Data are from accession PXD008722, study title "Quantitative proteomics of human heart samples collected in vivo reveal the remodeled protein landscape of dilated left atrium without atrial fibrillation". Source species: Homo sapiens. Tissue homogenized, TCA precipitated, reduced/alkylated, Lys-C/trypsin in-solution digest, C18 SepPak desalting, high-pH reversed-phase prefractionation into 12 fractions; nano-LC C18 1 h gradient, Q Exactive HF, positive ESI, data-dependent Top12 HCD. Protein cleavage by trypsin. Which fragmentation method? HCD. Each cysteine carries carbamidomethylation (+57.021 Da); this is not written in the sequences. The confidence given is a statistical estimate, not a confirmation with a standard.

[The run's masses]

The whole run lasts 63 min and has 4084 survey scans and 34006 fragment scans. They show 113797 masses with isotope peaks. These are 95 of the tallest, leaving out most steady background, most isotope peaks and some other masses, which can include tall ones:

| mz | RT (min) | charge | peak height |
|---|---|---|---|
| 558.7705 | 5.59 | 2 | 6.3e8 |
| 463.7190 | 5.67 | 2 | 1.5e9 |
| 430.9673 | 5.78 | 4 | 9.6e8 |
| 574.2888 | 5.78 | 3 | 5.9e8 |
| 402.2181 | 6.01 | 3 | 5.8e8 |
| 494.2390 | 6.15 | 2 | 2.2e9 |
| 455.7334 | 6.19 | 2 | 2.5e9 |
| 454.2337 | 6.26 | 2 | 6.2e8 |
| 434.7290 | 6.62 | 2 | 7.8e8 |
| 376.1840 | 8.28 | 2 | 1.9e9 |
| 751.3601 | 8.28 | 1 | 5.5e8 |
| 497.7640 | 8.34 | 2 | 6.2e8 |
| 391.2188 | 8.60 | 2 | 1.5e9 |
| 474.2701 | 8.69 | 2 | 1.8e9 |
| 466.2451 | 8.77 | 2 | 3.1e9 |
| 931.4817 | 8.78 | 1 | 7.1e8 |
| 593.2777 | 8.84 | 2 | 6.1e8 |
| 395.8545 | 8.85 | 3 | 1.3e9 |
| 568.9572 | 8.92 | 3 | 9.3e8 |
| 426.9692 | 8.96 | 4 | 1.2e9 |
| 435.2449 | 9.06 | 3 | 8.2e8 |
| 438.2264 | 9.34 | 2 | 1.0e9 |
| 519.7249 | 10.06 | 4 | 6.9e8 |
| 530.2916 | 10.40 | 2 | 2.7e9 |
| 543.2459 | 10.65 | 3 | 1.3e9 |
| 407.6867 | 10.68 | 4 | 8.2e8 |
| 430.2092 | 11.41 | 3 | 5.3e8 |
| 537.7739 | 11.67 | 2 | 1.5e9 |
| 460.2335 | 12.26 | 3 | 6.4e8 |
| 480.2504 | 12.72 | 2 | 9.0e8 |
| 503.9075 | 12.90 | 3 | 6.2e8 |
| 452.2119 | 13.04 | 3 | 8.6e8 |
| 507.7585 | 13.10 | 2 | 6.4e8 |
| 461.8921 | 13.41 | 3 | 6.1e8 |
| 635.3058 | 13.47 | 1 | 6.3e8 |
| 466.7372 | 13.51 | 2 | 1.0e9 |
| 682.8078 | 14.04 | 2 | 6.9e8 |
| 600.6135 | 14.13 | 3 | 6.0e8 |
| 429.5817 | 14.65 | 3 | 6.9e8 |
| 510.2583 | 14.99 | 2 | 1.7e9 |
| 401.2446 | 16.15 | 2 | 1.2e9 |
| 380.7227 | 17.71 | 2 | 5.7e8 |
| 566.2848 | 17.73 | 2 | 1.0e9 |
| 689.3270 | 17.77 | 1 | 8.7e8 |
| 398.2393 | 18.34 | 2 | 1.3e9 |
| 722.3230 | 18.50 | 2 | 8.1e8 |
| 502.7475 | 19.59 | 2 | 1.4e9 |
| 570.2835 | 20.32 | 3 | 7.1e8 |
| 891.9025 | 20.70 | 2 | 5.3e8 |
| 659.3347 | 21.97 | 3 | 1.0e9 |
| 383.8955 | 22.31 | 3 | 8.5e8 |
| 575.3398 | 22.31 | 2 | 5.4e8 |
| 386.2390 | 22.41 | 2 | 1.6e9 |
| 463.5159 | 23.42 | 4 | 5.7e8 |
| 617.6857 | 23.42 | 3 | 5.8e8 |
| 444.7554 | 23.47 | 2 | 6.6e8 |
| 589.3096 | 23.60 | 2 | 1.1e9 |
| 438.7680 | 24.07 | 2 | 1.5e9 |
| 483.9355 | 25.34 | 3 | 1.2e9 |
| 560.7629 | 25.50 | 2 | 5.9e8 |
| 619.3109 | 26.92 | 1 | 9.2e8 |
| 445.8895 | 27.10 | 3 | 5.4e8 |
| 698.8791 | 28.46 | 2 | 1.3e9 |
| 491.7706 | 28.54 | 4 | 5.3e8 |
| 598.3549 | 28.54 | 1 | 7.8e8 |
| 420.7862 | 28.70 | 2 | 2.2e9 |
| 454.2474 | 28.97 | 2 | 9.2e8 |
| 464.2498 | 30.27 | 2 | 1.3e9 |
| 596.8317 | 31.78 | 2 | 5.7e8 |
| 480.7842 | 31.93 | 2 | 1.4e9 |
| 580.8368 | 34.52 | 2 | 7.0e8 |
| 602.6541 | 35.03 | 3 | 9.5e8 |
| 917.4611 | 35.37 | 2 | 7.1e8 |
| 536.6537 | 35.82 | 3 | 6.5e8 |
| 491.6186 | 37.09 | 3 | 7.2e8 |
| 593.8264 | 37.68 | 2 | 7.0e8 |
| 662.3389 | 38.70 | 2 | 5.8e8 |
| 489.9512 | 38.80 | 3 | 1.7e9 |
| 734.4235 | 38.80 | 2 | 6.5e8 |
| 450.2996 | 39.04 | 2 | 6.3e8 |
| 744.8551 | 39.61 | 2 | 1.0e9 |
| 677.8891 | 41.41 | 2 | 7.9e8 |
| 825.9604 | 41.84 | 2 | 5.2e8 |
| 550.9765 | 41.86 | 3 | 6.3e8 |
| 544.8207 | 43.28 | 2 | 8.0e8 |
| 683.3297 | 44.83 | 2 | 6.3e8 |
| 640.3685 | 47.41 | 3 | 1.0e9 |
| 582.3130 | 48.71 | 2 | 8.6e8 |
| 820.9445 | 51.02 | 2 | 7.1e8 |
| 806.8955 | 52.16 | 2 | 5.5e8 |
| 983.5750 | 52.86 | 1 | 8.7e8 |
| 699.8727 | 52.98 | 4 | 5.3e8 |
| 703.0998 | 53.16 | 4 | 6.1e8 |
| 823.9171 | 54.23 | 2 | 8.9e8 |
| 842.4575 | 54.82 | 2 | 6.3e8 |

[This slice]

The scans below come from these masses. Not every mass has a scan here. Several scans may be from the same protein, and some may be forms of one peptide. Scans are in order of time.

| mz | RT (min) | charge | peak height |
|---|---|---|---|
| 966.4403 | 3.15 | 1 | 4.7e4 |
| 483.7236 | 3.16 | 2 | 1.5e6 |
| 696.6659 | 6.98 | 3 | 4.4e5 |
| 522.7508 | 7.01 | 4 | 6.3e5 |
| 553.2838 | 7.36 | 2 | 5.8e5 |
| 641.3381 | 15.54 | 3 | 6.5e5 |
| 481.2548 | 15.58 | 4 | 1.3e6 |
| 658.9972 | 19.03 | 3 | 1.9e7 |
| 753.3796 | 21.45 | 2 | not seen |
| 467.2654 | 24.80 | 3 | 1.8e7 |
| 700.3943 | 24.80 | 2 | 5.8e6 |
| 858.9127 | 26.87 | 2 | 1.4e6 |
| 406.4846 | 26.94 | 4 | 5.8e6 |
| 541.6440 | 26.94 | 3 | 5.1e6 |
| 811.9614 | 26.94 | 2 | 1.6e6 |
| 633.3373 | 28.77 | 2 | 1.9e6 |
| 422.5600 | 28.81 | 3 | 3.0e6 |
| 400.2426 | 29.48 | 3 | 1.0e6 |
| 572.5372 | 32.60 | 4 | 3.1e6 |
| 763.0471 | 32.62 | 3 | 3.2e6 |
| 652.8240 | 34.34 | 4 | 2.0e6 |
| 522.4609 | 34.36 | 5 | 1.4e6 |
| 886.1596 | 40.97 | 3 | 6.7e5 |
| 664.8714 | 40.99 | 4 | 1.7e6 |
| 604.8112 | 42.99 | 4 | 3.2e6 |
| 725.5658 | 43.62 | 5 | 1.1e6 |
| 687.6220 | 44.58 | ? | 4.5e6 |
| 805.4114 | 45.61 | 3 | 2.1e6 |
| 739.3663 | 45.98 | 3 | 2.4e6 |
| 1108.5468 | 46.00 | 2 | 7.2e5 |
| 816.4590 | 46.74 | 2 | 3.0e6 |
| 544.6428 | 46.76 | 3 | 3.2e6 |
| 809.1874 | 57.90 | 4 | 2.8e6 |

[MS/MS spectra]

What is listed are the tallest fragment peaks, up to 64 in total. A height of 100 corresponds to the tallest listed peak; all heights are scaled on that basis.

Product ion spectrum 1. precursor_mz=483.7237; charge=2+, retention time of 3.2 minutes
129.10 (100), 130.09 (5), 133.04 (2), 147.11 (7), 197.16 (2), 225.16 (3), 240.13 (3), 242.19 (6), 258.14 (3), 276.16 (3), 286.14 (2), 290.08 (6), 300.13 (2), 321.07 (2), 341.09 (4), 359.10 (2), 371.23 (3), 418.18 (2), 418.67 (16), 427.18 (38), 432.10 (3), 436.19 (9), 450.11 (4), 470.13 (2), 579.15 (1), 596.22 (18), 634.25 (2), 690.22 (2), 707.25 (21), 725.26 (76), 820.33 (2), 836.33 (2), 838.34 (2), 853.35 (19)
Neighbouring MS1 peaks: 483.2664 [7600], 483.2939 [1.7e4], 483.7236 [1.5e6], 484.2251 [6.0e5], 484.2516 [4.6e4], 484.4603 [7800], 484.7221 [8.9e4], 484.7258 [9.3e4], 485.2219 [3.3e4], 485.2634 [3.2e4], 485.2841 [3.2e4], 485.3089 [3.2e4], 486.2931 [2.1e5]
Fragment assignments:
y1 +K 147.11
y2 +E 276.16
y3 +C 436.19
y4 +C 596.22
y5 +E 725.26
y6 +K 853.35
y6 2+ 427.18
b2 +LK 242.19
b3 +E 371.23
b6 +CCE 820.33
y1-H2O 129.10
y1-NH3 130.09
y2-H2O 258.14
y3-H2O 418.18
y5-H2O 707.25
y6-NH3 836.33
y6-NH3 2+ 418.67
b2-NH3 225.16
int(EC) 290.08
int(CC) 321.07
int(ECC-H2O) 432.10
int(ECC) 450.11
int(ECCE) 579.15
C(cam) immonium 133.04
Potential peptides:
- LKECCEK - very likely, 90%

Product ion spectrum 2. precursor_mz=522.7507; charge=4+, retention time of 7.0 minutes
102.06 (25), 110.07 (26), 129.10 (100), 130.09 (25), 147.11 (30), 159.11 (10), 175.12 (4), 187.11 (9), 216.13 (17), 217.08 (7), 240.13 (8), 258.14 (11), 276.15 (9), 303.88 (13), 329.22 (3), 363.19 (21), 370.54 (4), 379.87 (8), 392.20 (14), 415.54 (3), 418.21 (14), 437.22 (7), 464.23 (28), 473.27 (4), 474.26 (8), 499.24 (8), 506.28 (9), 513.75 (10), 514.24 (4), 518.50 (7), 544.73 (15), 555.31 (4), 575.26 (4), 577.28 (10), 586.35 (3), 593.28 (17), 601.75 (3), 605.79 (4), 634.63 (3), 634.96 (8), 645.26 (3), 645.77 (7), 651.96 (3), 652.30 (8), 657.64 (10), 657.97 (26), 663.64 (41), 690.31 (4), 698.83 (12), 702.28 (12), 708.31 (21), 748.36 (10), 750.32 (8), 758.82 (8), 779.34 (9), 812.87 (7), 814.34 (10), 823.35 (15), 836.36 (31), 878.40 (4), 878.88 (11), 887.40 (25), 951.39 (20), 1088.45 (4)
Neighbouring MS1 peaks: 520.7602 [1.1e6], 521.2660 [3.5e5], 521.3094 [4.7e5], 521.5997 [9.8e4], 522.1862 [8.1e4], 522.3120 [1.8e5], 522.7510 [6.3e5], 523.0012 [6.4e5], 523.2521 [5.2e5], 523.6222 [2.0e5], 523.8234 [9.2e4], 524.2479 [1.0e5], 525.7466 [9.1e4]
Fragment assignments:
y1 +K 147.11
y2 +E 276.15
y3 +S 363.19
y4 +T 464.23
y5 +E 593.28
y6 +D 708.31
y7 +A 779.34
y8 +G 836.36
y9 +D 951.39
y10 +H 1088.45
y10 2+ 544.73
y11 2+ +N 601.75
y12 2+ +S 645.26
y13 2+ +N 702.28
y14 2+ +L 758.82
y15 2+ +E 823.35
y16 2+ +K 887.40
y17 3+ +K 634.63
y18 3+ +S 663.64
b2 +VS 187.11
b10 3+ 379.87
b11 3+ +D 418.21
b12 3+ +G 437.22
b14 2+ +AD 748.36
b14 3+ 499.24
b15 2+ +E 812.87
y1-H2O 129.10
y1-NH3 130.09
y2-H2O 258.14
y5-H2O 575.26
y14-NH3 2+ 750.32
y15-H2O 2+ 814.34
y16-H2O 2+ 878.40
y16-NH3 2+ 878.88
b5-NH3 555.31
a2 159.11
p-NH3 4+ 518.50
int(SK) 216.13
int(SE) 217.08
int(SKKE) 473.27
E immonium 102.06
H immonium 110.07
Potential peptides:
- VSKKELNSNHDGADETSEK - near certain, 99%

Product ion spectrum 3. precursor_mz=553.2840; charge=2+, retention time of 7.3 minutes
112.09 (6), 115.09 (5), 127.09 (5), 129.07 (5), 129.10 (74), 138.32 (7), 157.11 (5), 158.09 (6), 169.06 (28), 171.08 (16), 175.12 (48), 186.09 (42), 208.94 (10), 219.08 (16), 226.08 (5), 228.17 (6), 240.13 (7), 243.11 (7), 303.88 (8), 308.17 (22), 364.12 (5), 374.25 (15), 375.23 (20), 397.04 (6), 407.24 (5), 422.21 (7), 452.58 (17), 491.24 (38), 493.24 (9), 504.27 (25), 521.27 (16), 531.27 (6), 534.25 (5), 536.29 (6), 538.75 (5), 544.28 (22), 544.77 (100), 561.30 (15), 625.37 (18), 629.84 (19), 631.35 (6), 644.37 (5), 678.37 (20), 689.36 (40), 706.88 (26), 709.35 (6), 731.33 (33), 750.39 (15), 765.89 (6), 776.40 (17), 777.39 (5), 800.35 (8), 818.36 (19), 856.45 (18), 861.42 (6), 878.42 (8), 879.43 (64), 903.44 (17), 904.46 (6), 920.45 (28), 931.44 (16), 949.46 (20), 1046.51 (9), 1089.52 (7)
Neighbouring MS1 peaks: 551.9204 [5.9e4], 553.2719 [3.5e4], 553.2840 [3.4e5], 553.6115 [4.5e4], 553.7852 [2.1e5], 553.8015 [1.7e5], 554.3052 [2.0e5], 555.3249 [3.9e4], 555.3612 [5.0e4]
Fragment assignments:
y1 +R 175.12
y3 +SL 375.23
y5 +GE 561.30
y8 +TSE 878.42
y9 +A 949.46
b7 731.33
b8 +S 818.36
b9 +L 931.44
y1-H2O 157.11
y1-NH3 158.09
b8-H2O 800.35
p-H2O 2+ 544.28
p-NH3 2+ 544.77
R-NH3 immonium 112.09
Potential peptides:
- RATSEGESLR - near certain, 99%
Apparently also in the isolation window: GQGSSPVAM[Oxidation]QK/2 at m/z 553.27, with b2 186.09, b3 243.11, y3 422.21, y4 493.24, y6 689.36, y7 776.40, y9 920.45

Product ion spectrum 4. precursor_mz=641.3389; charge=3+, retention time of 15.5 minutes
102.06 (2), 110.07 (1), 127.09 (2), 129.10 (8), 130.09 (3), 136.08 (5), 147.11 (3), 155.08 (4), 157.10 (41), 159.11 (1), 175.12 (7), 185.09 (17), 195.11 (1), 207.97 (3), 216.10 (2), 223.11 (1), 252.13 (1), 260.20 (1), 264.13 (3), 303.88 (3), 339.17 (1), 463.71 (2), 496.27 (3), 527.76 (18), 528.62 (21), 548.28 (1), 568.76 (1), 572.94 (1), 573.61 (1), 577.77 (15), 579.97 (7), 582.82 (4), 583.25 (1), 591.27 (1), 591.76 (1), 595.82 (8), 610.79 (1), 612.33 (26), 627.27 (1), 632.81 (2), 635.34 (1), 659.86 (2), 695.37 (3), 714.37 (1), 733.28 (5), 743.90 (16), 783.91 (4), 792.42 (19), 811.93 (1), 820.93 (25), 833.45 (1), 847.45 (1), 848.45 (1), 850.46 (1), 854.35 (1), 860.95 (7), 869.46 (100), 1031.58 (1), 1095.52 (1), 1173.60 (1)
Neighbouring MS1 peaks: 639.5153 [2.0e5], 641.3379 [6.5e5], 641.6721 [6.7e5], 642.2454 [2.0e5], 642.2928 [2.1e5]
Fragment assignments:
y1 +R 175.12
y7 850.46
y11 2+ 595.82
y12 2+ +Q 659.86
y13 2+ +A 695.37
y14 2+ +P 743.90
y15 2+ +P 792.42
y16 2+ +G 820.93
y17 2+ +P 869.46
y17 3+ 579.97
y18 3+ +P 612.33
b2 +SP 185.09
b4 +PG 339.17
y11-NH3 1173.60
y15-NH3 2+ 783.91
y16-H2O 2+ 811.93
y17-NH3 2+ 860.95
b3-H2O 264.13
a2 157.10
p-H2O 3+ 635.34
int(PG-CO) 127.09
int(PG) 155.08
int(PP) 195.11
int(PPG) 252.13
int(PGPPAQ) 548.28
H immonium 110.07
Potential peptides:
- SPPGPPAQPAATPTSPHRR - near certain, 99%

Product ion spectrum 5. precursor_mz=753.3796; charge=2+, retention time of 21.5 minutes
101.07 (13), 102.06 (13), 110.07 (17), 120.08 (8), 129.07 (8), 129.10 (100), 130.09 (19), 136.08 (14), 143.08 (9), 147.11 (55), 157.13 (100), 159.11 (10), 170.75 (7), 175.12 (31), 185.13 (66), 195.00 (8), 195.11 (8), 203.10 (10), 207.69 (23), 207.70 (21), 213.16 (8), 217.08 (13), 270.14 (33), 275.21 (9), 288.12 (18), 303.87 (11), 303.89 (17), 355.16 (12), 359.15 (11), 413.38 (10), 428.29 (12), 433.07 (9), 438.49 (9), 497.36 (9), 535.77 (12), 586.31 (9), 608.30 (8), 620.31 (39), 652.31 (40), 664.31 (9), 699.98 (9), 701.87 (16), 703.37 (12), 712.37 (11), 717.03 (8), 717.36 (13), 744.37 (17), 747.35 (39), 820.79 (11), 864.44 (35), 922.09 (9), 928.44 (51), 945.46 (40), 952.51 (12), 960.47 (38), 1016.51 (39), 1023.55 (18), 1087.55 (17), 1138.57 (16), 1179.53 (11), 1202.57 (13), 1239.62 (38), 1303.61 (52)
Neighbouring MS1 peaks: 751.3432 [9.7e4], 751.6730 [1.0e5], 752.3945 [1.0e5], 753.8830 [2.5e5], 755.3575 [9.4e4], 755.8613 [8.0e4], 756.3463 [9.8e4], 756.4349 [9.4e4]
Fragment assignments: nothing assigned
Potential peptides: unassigned

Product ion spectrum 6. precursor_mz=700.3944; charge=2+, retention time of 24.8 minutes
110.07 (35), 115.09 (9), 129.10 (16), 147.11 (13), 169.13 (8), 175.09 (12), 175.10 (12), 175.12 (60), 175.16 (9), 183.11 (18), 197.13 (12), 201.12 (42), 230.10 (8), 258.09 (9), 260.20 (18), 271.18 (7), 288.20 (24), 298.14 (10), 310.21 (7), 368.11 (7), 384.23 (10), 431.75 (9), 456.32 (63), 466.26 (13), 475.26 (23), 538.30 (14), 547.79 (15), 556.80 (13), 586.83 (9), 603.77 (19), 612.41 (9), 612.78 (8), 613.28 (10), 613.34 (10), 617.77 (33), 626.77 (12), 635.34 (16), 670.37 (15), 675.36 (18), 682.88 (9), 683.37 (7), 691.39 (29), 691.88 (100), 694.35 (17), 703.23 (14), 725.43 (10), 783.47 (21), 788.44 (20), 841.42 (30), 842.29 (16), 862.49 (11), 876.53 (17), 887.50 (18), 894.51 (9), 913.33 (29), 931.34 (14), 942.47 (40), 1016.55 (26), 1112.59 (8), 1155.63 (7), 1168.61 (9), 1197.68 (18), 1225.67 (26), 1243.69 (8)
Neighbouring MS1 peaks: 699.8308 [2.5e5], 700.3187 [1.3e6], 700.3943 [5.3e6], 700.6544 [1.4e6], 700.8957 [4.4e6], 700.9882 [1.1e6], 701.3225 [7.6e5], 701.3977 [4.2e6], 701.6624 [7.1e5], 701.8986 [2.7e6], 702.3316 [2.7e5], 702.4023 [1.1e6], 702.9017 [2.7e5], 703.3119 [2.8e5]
Fragment assignments:
y1 +R 175.12
y2 +L 288.20
y4 +SY 538.30
y5 +H 675.36
y6 +L 788.44
y7 +V 887.50
y8 +E 1016.55
y9 2+ +R 586.83
b3 +INR 384.23
b6 +EVL 725.43
b7 +H 862.49
b7 2+ 431.75
b8 2+ +S 475.26
b9 +Y 1112.59
b9 2+ 556.80
b10 +L 1225.67
b10 2+ 613.34
y2-NH3 271.18
y9-NH3 1155.63
y10-NH3 2+ 635.34
b8-H2O 2+ 466.26
b9-H2O 2+ 547.79
a10 1197.68
p-H2O 2+ 691.39
p-NH3 2+ 691.88
H immonium 110.07
Potential peptides:
- INREVLHSYLR - near certain, 99%

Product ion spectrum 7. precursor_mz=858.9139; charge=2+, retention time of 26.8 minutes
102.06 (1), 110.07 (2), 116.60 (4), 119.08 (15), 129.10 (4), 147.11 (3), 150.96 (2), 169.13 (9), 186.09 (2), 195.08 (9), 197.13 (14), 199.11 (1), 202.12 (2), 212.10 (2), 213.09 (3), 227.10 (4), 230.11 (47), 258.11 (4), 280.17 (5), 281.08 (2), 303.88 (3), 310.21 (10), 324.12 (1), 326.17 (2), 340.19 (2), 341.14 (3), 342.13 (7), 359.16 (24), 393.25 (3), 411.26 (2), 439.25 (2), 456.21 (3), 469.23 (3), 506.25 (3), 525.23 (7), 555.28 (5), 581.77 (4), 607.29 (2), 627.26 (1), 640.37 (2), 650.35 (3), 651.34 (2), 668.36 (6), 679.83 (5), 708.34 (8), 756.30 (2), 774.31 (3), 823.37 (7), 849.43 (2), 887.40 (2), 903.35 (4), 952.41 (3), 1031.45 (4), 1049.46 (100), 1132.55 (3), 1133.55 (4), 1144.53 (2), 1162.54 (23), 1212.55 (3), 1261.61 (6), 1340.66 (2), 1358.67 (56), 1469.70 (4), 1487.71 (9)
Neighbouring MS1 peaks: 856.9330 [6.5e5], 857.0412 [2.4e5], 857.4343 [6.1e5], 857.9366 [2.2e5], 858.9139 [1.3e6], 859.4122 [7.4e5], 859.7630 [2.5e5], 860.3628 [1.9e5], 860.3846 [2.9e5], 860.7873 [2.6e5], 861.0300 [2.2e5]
Fragment assignments:
y1 +K 147.11
y4 +TEE 506.25
y5 +T 607.29
y6 +T 708.34
y7 +D 823.37
y8 +E 952.41
y9 +P 1049.46
y9 2+ 525.23
y10 +L 1162.54
y10 2+ 581.77
y11 +V 1261.61
y12 +P 1358.67
y12 2+ 679.83
y13 +E 1487.71
b2 +TQ 230.11
b3 +E 359.16
b4 +P 456.21
b5 +V 555.28
b6 +L 668.36
y1-H2O 129.10
y9-H2O 1031.45
y10-H2O 1144.53
y12-H2O 1340.66
y13-H2O 1469.70
b2-H2O 212.10
b2-NH3 213.09
b3-H2O 341.14
b3-NH3 342.13
b6-H2O 650.35
b6-NH3 651.34
a2 202.12
a6 640.37
int(PV-CO) 169.13
int(PV) 197.13
int(EP-CO) 199.11
int(EP) 227.10
int(QE) 258.11
int(PVL) 310.21
int(EPV) 326.17
int(LPE) 340.19
int(EPVL) 439.25
E immonium 102.06
Potential peptides:
- TQEPVLPEDTTTEEK - near certain, 99%

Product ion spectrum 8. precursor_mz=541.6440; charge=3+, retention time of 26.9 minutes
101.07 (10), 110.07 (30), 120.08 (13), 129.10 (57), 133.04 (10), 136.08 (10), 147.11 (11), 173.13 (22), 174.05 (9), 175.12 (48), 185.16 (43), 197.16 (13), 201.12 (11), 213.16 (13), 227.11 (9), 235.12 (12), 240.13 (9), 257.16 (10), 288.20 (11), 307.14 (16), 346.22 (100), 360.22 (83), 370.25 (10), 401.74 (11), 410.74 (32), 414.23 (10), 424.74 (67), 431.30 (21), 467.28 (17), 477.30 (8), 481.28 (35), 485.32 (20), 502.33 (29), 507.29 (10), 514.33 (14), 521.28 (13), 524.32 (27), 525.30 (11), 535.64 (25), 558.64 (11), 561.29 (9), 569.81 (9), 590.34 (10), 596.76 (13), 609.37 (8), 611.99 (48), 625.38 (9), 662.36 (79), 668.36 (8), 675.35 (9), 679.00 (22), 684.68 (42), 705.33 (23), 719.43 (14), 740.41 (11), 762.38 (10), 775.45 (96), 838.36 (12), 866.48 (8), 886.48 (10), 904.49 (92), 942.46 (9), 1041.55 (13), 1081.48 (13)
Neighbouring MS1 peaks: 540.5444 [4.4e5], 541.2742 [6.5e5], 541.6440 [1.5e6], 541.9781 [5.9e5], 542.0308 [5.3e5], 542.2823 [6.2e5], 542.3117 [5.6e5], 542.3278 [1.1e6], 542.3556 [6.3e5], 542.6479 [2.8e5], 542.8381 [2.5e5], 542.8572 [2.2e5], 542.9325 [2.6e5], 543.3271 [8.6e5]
Fragment assignments:
y1 +R 175.12
y2 +I 288.20
y4 +TL 502.33
y5 +C 662.36
y6 +L 775.45
y7 +E 904.49
y8 +H 1041.55
y8 2+ 521.28
y9 2+ +P 569.81
b4 485.32
b6 +PH 719.43
b6 2+ 360.22
b7 2+ +E 424.74
b8 2+ +L 481.28
b9 2+ +C 561.29
b11 2+ +TL 668.36
y7-H2O 886.48
b2-NH3 227.11
p-H2O 3+ 535.64
int(PH) 235.12
H immonium 110.07
C(cam) immonium 133.04
Potential peptides:
- SRKLPHELCTLIR - near certain, 99%

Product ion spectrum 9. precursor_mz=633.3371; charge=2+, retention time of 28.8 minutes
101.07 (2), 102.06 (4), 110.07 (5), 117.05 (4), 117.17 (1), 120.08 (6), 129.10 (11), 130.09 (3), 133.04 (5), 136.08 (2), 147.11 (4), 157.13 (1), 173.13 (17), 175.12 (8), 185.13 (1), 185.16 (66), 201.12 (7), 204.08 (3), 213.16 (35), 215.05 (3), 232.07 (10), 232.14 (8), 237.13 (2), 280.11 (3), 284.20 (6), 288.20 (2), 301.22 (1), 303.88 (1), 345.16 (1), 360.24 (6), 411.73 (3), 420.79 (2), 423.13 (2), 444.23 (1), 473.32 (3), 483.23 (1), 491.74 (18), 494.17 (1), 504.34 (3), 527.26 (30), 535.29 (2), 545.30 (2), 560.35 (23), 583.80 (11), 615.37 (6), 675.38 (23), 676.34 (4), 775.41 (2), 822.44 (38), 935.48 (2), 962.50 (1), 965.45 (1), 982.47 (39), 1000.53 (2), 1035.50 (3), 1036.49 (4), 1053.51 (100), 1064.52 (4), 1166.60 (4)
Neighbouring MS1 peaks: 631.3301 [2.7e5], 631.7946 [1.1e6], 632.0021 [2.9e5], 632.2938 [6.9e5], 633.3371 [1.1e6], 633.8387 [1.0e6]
Fragment assignments:
y1 +R 175.12
y2 +G 232.14
y3 +K 360.24
y4 +L 473.32
y5 +S 560.35
y6 +D 675.38
y7 +F 822.44
y7 2+ 411.73
y8 +C 982.47
y8 2+ 491.74
y9 +A 1053.51
y9 2+ 527.26
y10 +I 1166.60
y10 2+ 583.80
b2 +VI 213.16
b3 +A 284.20
b4 +C 444.23
y8-NH3 965.45
y8-NH3 2+ 483.23
y9-H2O 1035.50
y9-NH3 1036.49
a2 185.16
int(IA-CO) 157.13
int(SL-CO) 173.13
int(IA) 185.13
int(SL) 201.12
int(AC-CO) 204.08
int(AC) 232.07
int(IAC) 345.16
int(CFD) 423.13
int(ACFD) 494.17
F immonium 120.08
C(cam) immonium 133.04
Potential peptides:
- VIACFDSLKGR - near certain, 99%

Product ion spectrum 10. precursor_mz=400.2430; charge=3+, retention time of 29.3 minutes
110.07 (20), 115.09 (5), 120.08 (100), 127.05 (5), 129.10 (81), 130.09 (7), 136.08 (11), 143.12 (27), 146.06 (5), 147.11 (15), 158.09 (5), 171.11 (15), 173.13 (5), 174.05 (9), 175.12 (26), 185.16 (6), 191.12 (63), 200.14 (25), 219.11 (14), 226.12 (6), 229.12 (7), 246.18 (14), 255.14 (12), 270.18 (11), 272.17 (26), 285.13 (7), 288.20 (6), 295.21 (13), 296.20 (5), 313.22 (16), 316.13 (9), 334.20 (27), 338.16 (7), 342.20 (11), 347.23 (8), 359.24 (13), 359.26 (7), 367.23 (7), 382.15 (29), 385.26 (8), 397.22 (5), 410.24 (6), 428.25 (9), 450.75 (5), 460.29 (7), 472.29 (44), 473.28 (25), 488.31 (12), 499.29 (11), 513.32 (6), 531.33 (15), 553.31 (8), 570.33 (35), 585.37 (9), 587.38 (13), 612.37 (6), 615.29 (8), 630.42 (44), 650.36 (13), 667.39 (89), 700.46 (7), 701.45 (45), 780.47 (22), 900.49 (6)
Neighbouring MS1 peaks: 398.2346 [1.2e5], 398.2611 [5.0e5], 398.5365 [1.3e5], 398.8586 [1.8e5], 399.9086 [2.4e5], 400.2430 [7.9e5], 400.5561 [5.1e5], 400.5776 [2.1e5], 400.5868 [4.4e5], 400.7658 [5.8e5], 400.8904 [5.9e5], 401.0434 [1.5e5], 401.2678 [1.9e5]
Fragment assignments:
y1 +R 175.12
y2 +L 288.20
y3 +A 359.24
y4 +N 473.28
y5 +P 570.33
y6 +P 667.39
y6 2+ 334.20
y7 +L 780.47
b2 +AF 219.11
b5 +AKL 531.33
y1-NH3 158.09
y5-NH3 553.31
y6-NH3 650.36
b5-H2O 513.32
a2 191.12
int(AK) 200.14
int(AKL) 313.22
int(FAKL) 460.29
F immonium 120.08
Potential peptides:
- AFAKLPPNALR via the M+1 peak - near certain, 99%

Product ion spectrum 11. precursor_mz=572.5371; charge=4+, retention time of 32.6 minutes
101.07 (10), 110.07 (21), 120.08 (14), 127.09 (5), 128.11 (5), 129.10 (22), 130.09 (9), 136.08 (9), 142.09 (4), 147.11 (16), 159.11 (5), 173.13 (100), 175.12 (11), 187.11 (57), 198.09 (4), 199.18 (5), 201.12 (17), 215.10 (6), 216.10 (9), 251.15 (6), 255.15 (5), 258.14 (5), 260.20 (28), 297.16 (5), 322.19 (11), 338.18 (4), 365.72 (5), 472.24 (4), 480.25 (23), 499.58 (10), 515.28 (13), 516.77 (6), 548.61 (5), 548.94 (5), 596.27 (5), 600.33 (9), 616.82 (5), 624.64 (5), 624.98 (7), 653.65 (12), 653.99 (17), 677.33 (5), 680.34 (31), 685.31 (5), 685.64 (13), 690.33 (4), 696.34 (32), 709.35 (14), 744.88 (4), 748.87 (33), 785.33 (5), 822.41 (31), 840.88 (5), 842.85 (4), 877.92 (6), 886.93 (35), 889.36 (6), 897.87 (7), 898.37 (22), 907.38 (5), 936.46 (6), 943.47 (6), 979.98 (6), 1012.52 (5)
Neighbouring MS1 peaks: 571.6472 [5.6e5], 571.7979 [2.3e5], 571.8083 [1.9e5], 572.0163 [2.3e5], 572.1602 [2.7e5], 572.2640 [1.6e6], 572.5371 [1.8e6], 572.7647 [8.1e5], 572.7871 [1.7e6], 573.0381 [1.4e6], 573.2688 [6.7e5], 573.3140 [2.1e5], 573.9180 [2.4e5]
Fragment assignments:
y1 +R 175.12
y6 2+ 365.72
y11 2+ 600.33
y12 2+ +C 680.34
y13 2+ +H 748.87
y13 3+ 499.58
y14 2+ +F 822.41
y14 3+ 548.61
y15 2+ +E 886.93
y16 2+ +V 936.46
y16 3+ 624.64
y17 2+ +S 979.98
y17 3+ 653.65
y18 3+ +A 677.33
y19 3+ +G 696.34
b2 +SI 201.12
b3 +G 258.14
y9-NH3 1012.52
y15-H2O 2+ 877.92
a2 173.13
int(SV-CO) 159.11
int(SV) 187.11
int(GAS-H2O) 198.09
int(GAS) 216.10
Q immonium 101.07
H immonium 110.07
F immonium 120.08
y14 3+ iso1 548.94
y16 3+ iso1 624.98
y17 3+ iso1 653.99
Potential peptides:
- SIGASVEFHCAVPSDRGTQLR - near certain, 99%

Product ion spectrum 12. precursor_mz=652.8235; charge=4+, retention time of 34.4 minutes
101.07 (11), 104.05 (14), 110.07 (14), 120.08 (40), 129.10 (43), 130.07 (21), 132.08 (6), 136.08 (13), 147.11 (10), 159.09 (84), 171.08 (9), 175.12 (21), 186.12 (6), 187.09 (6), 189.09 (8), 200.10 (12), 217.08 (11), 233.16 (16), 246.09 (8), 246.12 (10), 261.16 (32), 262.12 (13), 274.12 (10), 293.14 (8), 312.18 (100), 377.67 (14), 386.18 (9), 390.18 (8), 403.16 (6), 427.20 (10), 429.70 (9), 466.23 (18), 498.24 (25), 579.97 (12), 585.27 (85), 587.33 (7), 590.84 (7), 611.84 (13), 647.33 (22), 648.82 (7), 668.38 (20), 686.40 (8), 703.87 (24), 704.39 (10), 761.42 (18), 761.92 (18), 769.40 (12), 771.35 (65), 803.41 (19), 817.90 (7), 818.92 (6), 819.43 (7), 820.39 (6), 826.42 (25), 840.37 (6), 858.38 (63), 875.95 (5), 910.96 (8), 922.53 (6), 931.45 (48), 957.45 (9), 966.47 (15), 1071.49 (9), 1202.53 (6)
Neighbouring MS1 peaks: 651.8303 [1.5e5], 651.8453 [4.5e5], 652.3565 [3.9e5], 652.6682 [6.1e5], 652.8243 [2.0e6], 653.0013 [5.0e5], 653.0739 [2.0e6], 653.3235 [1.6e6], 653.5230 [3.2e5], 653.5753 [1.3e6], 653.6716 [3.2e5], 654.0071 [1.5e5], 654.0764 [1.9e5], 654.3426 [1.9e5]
Fragment assignments:
y1 +R 175.12
y2 +H 312.18
y3 +D 427.20
y4 +A 498.24
y5 +S 585.27
y5 2+ 293.14
y6 +W 771.35
y6 2+ 386.18
y7 +S 858.38
y7 2+ 429.70
y8 +V 957.45
y9 +N 1071.49
y10 +M 1202.53
b2 +FN 262.12
b3 +Q 390.18
b7 803.41
b8 +Y 966.47
b11 2+ +KAQ 647.33
b12 2+ +I 703.87
b13 2+ +M 769.40
b14 2+ +N 826.42
b15 2+ +V 875.95
y6-NH3 2+ 377.67
y7-H2O 840.37
b14-NH3 2+ 817.90
int(KG) 186.12
int(AQ) 200.10
int(MN) 246.09
int(SW-CO) 246.12
int(SW) 274.12
Q immonium 101.07
M immonium 104.05
H immonium 110.07
F immonium 120.08
Y immonium 136.08
W immonium 159.09
Potential peptides:
- FNQKGEVYKAQIMNVSWSADHR - near certain, 99%

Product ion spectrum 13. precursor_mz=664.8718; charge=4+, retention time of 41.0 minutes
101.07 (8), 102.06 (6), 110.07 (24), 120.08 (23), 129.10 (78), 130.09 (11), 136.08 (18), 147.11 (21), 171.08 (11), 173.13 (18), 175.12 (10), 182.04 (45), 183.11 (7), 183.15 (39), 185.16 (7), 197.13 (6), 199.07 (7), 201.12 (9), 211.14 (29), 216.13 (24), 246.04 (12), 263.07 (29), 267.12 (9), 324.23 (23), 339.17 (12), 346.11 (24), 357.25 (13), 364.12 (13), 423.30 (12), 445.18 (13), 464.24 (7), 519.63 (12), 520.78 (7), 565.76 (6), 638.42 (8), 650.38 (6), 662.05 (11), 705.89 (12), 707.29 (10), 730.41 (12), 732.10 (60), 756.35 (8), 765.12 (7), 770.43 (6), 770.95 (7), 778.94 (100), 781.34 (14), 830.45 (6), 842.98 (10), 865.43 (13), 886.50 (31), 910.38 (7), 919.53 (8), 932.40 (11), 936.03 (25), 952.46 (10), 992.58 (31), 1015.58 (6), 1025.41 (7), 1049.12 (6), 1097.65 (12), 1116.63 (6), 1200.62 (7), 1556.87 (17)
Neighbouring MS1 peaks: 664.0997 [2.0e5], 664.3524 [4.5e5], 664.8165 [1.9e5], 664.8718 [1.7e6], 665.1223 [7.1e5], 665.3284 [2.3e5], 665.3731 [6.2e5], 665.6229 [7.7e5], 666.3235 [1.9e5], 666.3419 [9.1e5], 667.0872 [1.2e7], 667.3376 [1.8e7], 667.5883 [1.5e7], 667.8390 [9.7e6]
Fragment assignments:
y1 +K 147.11
y3 +PI 357.25
y7 830.45
y9 +GK 1015.58
y10 +T 1116.63
y13 2+ +PVF 730.41
y14 +P 1556.87
y14 2+ 778.94
y14 3+ 519.63
y15 2+ +K 842.98
y16 2+ +S 886.50
y17 2+ +V 936.03
y18 2+ +L 992.58
y18 3+ 662.05
y19 2+ +I 1049.12
y20 2+ +P 1097.65
y20 3+ 732.10
y21 3+ +V 765.12
b2 +DM[Oxidation] 263.07
b3 +T 364.12
y1-H2O 129.10
y1-NH3 130.09
b2-CH4SO 199.07
b3-H2O 346.11
b4-H2O 445.18
int(TV-CO) 173.13
int(TV-H2O) 183.11
int(PI-CO) 183.15
int(VP) 197.13
int(TV) 201.12
int(PI) 211.14
int(SK) 216.13
int(PIL) 324.23
int(VPIL) 423.30
int(PILVSK) 638.42
E immonium 102.06
F immonium 120.08
Potential peptides:
- DM[Oxidation]TVPILVSKPPVFTGKDKTEPIK - near certain, 99%

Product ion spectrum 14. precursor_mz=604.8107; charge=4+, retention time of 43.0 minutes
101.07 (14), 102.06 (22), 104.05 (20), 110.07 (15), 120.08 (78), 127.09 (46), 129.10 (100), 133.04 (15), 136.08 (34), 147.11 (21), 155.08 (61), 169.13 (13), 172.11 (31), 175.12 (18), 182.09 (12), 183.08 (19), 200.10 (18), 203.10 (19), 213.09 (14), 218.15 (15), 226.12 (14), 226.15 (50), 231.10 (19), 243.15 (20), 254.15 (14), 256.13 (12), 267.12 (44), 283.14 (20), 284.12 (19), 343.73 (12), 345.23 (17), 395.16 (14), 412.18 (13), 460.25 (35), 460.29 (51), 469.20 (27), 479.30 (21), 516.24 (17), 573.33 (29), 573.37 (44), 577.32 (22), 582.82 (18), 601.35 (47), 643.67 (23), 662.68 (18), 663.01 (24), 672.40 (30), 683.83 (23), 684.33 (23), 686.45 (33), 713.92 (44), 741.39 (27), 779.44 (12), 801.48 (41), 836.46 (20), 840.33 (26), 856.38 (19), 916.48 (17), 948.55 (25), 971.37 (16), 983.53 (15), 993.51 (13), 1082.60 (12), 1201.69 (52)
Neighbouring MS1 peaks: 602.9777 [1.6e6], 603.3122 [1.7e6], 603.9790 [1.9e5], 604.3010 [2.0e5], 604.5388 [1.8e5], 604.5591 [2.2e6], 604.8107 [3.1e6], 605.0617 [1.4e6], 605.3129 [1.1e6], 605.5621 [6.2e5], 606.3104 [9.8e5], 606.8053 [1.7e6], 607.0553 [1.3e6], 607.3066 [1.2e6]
Fragment assignments:
y1 +K 147.11
y2 +A 218.15
y4 +NK 460.29
y5 +I 573.37
y6 +L 686.45
y6 2+ 343.73
y7 +D 801.48
y8 +F 948.55
y11 +PGV 1201.69
y11 2+ 601.35
y13 2+ +PK 713.92
y14 2+ +M 779.44
y15 2+ +N 836.46
y16 2+ +C 916.48
y17 3+ +P 643.67
y18 2+ +G 993.51
y18 3+ 662.68
b2 +QA 200.10
y1-H2O 129.10
b2-H2O 182.09
b2-NH3 183.08
b3-H2O 283.14
b3-NH3 284.12
b4-H2O 412.18
b5-H2O 469.20
b8-H2O 840.33
b9-H2O 971.37
b16-H2O 2+ 856.38
a1 101.07
a2 172.11
int(GP-CO) 127.09
int(GP) 155.08
int(TE-CO) 203.10
int(TE-H2O) 213.09
int(PK) 226.15
int(TE) 231.10
int(NK) 243.15
int(PGV) 254.15
int(PKPGV) 479.30
int(PGVFD) 516.24
E immonium 102.06
M immonium 104.05
F immonium 120.08
C(cam) immonium 133.04
y18 3+ iso1 663.01
Potential peptides:
- QATEGPCNMPKPGVFDLINKAK via the M+1 peak - near certain, 99%

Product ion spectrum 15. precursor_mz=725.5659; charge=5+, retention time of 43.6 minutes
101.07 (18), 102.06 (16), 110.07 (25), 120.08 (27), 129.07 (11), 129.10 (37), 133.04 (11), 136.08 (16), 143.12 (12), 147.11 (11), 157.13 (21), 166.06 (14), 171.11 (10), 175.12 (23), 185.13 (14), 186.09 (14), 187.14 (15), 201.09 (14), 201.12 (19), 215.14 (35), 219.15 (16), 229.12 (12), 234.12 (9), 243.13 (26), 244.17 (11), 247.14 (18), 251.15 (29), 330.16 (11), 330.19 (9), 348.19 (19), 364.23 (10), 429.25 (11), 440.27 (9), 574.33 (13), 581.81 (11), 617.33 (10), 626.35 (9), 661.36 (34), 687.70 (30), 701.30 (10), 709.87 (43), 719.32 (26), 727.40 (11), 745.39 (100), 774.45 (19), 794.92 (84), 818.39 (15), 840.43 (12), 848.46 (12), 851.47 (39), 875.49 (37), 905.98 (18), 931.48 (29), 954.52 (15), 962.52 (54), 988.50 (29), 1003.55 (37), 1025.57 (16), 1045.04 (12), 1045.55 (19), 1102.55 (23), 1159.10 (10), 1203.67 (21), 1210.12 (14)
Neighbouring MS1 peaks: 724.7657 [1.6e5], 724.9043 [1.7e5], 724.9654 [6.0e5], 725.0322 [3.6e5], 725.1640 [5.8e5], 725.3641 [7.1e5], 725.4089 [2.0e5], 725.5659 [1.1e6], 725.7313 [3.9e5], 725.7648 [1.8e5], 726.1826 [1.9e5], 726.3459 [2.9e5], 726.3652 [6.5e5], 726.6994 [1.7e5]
Fragment assignments:
y1 +R 175.12
y3 +HK 440.27
y4 +W 626.35
y5 +T 727.40
y7 +QV 954.52
y8 +A 1025.57
y9 2+ +H 581.81
y10 2+ +A 617.33
y12 2+ +GQ 709.87
y13 2+ +A 745.39
y14 2+ +V 794.92
y15 2+ +L 851.47
y16 2+ +C 931.48
y17 2+ +N 988.50
y18 2+ +L 1045.04
y19 2+ +D 1102.55
y20 2+ +L 1159.10
b2 +IE 243.13
b3 +S 330.16
b7 719.32
b8 +V 818.39
b7-H2O 701.30
a2 215.14
int(AG) 129.07
int(VA-CO) 143.12
int(VA) 171.11
int(GQ) 186.09
int(AE) 201.09
int(VT) 201.12
int(LD) 229.12
Q immonium 101.07
E immonium 102.06
H immonium 110.07
C(cam) immonium 133.04
y18 2+ iso1 1045.55
Potential peptides:
- IESSSSQVAEGQTLDLNCLVAGQAHAQVTWHKR via the M+3 peak - near certain, 99%

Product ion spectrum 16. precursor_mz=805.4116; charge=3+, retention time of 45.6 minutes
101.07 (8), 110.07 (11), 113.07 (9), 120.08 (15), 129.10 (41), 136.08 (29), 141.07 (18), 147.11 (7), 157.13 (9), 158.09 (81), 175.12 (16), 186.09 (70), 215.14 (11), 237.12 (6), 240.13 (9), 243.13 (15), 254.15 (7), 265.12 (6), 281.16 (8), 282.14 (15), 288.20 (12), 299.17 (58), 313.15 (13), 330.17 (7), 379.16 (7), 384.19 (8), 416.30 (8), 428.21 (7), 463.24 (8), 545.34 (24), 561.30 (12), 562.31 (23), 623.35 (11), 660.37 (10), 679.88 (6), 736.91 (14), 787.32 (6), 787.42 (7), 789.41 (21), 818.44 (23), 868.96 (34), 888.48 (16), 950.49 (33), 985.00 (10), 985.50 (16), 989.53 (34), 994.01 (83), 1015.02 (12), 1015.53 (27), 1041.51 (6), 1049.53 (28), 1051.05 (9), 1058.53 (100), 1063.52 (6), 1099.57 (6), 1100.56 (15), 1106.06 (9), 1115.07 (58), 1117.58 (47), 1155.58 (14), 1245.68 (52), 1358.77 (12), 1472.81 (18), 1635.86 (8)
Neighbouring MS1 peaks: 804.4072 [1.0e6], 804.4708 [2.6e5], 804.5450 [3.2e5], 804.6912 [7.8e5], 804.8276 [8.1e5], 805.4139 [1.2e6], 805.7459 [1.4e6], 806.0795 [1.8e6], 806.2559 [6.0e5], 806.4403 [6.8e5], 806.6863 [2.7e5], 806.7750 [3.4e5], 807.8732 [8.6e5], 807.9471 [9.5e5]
Fragment assignments:
y1 +R 175.12
y2 +L 288.20
y3 +K 416.30
y4 +E 545.34
y5 +D 660.37
y6 +E 789.41
y7 +V 888.48
y8 +T 989.53
y9 +Q 1117.58
y10 +K 1245.68
y10 2+ 623.35
y11 +I 1358.77
y11 2+ 679.88
y12 +N 1472.81
y12 2+ 736.91
y13 +Y 1635.86
y13 2+ 818.44
y14 2+ +T 868.96
y15 2+ +Y 950.49
y16 2+ +S 994.01
y17 2+ +E 1058.53
y18 2+ +L 1115.07
b2 +NA 186.09
b3 +L 299.17
b4 +E 428.21
y9-H2O 1099.57
y9-NH3 1100.56
y16-H2O 2+ 985.00
y16-NH3 2+ 985.50
y17-H2O 2+ 1049.53
y18-H2O 2+ 1106.06
b3-H2O 281.16
b3-NH3 282.14
a2 158.09
int(LE-CO) 215.14
int(YT-CO) 237.12
int(LE) 243.13
int(YT) 265.12
int(LES) 330.17
int(TYN) 379.16
Q immonium 101.07
Y immonium 136.08
Potential peptides:
- NALESYTYNIKQTVEDEKLR - near certain, 99%

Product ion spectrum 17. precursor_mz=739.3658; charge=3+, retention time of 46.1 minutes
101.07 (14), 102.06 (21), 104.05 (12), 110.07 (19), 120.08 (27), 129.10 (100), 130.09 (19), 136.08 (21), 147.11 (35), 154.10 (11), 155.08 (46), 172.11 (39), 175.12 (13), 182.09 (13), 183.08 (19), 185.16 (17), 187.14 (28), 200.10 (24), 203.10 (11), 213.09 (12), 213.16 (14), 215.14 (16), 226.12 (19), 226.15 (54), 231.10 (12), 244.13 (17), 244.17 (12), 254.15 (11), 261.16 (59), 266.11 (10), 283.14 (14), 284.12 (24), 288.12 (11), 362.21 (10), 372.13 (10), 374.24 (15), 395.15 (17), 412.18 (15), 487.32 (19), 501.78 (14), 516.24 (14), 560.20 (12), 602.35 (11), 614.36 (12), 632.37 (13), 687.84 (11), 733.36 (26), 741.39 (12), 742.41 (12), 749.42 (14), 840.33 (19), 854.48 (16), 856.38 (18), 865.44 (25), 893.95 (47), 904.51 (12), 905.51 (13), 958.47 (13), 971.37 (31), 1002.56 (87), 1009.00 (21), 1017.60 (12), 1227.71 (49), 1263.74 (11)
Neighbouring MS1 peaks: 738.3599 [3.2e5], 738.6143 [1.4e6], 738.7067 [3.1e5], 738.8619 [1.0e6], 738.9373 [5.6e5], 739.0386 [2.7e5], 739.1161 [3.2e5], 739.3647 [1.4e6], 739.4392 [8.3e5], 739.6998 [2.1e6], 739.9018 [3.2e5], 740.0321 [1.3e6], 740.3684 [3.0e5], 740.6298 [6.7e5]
Fragment assignments:
y1 +K 147.11
y2 +N 261.16
y3 +I 374.24
y4 +L 487.32
y4 2+ 244.17
y5 +D 602.35
y6 +F 749.42
y8 +GV 905.51
y9 +P 1002.56
y9 2+ 501.78
y11 +PK 1227.71
y11 2+ 614.36
y15 2+ 865.44
y16 2+ +G 893.95
y17 2+ +E 958.47
y18 2+ +T 1009.00
b2 +QA 200.10
y1-H2O 129.10
y1-NH3 130.09
y2-NH3 244.13
b2-H2O 182.09
b2-NH3 183.08
b3-H2O 283.14
b3-NH3 284.12
b4-H2O 412.18
b8-H2O 840.33
b9-H2O 971.37
b16-H2O 2+ 856.38
a1 101.07
a2 172.11
p-H2O 3+ 733.36
int(GP) 155.08
int(TE-CO) 203.10
int(TE-H2O) 213.09
int(PK) 226.15
int(TE) 231.10
int(PGV) 254.15
int(TEG) 288.12
int(PCN) 372.13
int(PGVFD) 516.24
E immonium 102.06
M immonium 104.05
F immonium 120.08
Potential peptides:
- QATEGPCNMPKPGVFDLINK - near certain, 99%

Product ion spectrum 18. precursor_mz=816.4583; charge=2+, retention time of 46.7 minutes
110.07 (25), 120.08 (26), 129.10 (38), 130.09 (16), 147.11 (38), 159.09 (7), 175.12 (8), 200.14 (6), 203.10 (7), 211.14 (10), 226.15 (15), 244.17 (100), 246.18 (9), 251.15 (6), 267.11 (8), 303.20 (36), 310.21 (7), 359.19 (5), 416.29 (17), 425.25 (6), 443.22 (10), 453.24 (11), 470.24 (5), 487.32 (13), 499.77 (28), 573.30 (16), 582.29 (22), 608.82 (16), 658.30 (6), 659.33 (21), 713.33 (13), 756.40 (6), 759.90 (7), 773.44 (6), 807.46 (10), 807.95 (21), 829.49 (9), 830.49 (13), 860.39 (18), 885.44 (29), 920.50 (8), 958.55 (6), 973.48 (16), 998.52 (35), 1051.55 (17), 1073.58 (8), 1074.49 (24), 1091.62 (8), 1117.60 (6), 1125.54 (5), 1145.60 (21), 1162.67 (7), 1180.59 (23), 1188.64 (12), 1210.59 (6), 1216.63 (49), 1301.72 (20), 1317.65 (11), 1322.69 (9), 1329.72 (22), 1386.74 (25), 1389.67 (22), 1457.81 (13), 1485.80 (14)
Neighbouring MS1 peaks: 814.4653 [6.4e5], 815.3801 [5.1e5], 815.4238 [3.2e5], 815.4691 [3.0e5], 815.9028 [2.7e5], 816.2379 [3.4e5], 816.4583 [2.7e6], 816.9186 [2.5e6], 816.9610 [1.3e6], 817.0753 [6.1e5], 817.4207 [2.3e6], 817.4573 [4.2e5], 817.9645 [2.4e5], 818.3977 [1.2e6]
Fragment assignments:
y1 +K 147.11
y2 +V 246.18
y3 +G 303.20
y4 +I 416.29
y5 +A 487.32
b7 756.40
b8 +E 885.44
b8 2+ 443.22
b9 +L 998.52
b9 2+ 499.77
b10 +F 1145.60
b10 2+ 573.30
b11 +A 1216.63
b11 2+ 608.82
b12 +I 1329.72
b13 +G 1386.74
b14 +V 1485.80
y1-H2O 129.10
y1-NH3 130.09
y9-NH3 958.55
a2 200.14
a10 1117.60
a11 1188.64
a12 1301.72
a14 1457.81
p-H2O 2+ 807.46
p-NH3 2+ 807.95
F immonium 120.08
Potential peptides:
- NLRESGVELFAIGVK - near certain, 99%
Apparently also in the isolation window: TTIHEMFLSTLDPK/2 at m/z 816.92, with b2 203.10, y2 244.17, y3 359.19, b4 453.24, b5 582.29, b6 713.33, y7 773.44, b7 860.39, y8 920.50, b8 973.48, y9 1051.55, y10 1180.59, y11 1317.65, b12 1389.67

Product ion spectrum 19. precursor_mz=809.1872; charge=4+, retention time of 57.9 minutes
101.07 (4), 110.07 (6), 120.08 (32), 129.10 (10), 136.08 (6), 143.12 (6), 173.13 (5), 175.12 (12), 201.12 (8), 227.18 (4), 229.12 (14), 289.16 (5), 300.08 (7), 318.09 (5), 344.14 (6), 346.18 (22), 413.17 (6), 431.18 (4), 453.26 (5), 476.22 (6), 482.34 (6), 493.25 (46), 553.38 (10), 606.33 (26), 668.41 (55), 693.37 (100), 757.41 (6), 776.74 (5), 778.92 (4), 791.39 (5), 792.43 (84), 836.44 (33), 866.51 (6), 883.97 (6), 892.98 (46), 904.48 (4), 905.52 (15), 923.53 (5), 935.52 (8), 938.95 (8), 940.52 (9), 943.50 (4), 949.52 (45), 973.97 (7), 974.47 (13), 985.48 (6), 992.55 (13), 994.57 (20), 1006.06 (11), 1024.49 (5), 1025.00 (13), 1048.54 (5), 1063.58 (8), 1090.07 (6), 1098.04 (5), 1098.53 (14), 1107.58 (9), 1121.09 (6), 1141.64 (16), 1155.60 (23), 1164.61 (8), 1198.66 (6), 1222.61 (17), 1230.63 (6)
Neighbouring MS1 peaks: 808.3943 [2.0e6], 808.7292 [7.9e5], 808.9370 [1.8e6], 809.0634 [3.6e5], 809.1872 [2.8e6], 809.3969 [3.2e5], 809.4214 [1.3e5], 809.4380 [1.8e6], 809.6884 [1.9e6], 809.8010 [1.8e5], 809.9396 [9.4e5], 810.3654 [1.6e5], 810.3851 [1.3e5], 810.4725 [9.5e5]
Fragment assignments:
y1 +R 175.12
y2 +N 289.16
y3 +G 346.18
y4 +F 493.25
y5 +I 606.33
y6 +S 693.37
y7 +V 792.43
y8 +L 905.52
y8 2+ 453.26
y9 +S 992.55
y10 +D 1107.58
y11 +D 1222.61
y21 2+ 1155.60
b4 482.34
b5 +A 553.38
b6 +D 668.41
b8 +PT 866.51
b9 +G 923.53
b10 +A 994.57
b11 +F 1141.64
b12 +G 1198.66
b15 2+ +KET 778.92
b16 2+ +D 836.44
b17 2+ +L 892.98
b18 2+ +L 949.52
b19 2+ +L 1006.06
b20 2+ +D 1063.58
b21 2+ +D 1121.09
b22 2+ +S 1164.61
b22 3+ 776.74
y4-NH3 476.22
b2-NH3 2+ 120.08
b17-H2O 2+ 883.97
b18-H2O 2+ 940.52
int(SL-CO) 173.13
int(SL) 201.12
int(LL) 227.18
int(DL) 229.12
int(DDS-H2O) 300.08
int(DDS) 318.09
int(LDD) 344.14
int(LDDS) 431.18
Potential peptides:
- VRLLADPTGAFGKETDLLLDDSLVSIFGNR via the M+1 peak - near certain, 99%

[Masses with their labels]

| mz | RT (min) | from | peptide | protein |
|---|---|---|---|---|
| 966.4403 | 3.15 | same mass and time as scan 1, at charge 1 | LKECCEK | - |
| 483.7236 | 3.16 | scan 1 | LKECCEK | - |
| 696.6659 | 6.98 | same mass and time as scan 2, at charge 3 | VSKKELNSNHDGADETSEK | SET |
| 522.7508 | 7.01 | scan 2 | VSKKELNSNHDGADETSEK | SET |
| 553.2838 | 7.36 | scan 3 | RATSEGESLR | SPEG |
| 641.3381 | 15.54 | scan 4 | SPPGPPAQPAATPTSPHRR | SPEG |
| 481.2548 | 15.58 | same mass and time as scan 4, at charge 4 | SPPGPPAQPAATPTSPHRR | SPEG |
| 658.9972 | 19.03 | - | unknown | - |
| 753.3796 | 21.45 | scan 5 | unknown | - |
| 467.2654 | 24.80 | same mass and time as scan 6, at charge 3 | INREVLHSYLR | PMPCA |
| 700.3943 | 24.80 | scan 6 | INREVLHSYLR | PMPCA |
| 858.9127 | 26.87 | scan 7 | TQEPVLPEDTTTEEK | SPEG |
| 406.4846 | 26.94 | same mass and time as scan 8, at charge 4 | SRKLPHELCTLIR | PMPCA |
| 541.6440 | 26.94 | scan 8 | SRKLPHELCTLIR | PMPCA |
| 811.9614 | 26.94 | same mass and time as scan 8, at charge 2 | SRKLPHELCTLIR | PMPCA |
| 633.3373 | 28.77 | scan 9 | VIACFDSLKGR | MBNL1 (or a close relative) |
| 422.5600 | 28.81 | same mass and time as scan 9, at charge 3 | VIACFDSLKGR | MBNL1 (or a close relative) |
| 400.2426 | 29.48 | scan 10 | AFAKLPPNALR via the M+1 peak | ECI2 |
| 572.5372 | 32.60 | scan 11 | SIGASVEFHCAVPSDRGTQLR | HSPG2 |
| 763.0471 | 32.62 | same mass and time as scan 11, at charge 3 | SIGASVEFHCAVPSDRGTQLR | HSPG2 |
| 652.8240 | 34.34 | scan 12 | FNQKGEVYKAQIMNVSWSADHR | DBT |
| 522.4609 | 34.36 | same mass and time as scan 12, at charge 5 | FNQKGEVYKAQIMNVSWSADHR | DBT |
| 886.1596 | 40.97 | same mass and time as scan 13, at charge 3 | DM[Oxidation]TVPILVSKPPVFTGKDKTEPIK | DBT |
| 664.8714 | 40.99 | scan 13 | DM[Oxidation]TVPILVSKPPVFTGKDKTEPIK | DBT |
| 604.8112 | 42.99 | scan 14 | QATEGPCNMPKPGVFDLINKAK via the M+1 peak | ECI2 |
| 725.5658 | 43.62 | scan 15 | IESSSSQVAEGQTLDLNCLVAGQAHAQVTWHKR via the M+3 peak | HSPG2 |
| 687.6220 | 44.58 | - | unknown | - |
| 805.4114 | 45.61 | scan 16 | NALESYTYNIKQTVEDEKLR | HSPA2 |
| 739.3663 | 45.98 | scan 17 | QATEGPCNMPKPGVFDLINK | ECI2 |
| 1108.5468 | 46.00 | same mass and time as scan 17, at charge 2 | QATEGPCNMPKPGVFDLINK | ECI2 |
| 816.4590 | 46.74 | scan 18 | NLRESGVELFAIGVK | COL14A1 |
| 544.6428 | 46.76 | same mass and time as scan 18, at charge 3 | NLRESGVELFAIGVK | COL14A1 |
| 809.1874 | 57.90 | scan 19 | VRLLADPTGAFGKETDLLLDDSLVSIFGNR via the M+1 peak | PRDX5 |

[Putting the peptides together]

- Scans 3, 4 and 7: 3 peptides of Striated muscle preferentially expressed protein kinase (SPEG, Q15772). These scans cover residues 320-353 and 2493-2502 of its 3267 residues.
- Scans 6 and 8: 2 peptides of Mitochondrial-processing peptidase subunit alpha (PMPCA, Q10713). These scans cover residues 233-243 and 458-470 of its 525 residues.
- Scans 10, 14 and 17: 3 peptides of Enoyl-CoA delta isomerase 2 (ECI2, O75521). These scans cover residues 71-92 and 336-346 of its 394 residues.
- Scans 11 and 15: 2 peptides of Basement membrane-specific heparan sulfate proteoglycan core protein (HSPG2, P98160). These scans cover residues 2441-2473 and 3412-3432 of its 4391 residues.
- Scans 12 and 13: 2 peptides of Lipoamide acyltransferase component of branched-chain alpha-keto acid dehydrogenase complex, mitochondrial (DBT, P11182). These scans cover residues 234-257 and 432-453 of its 482 residues.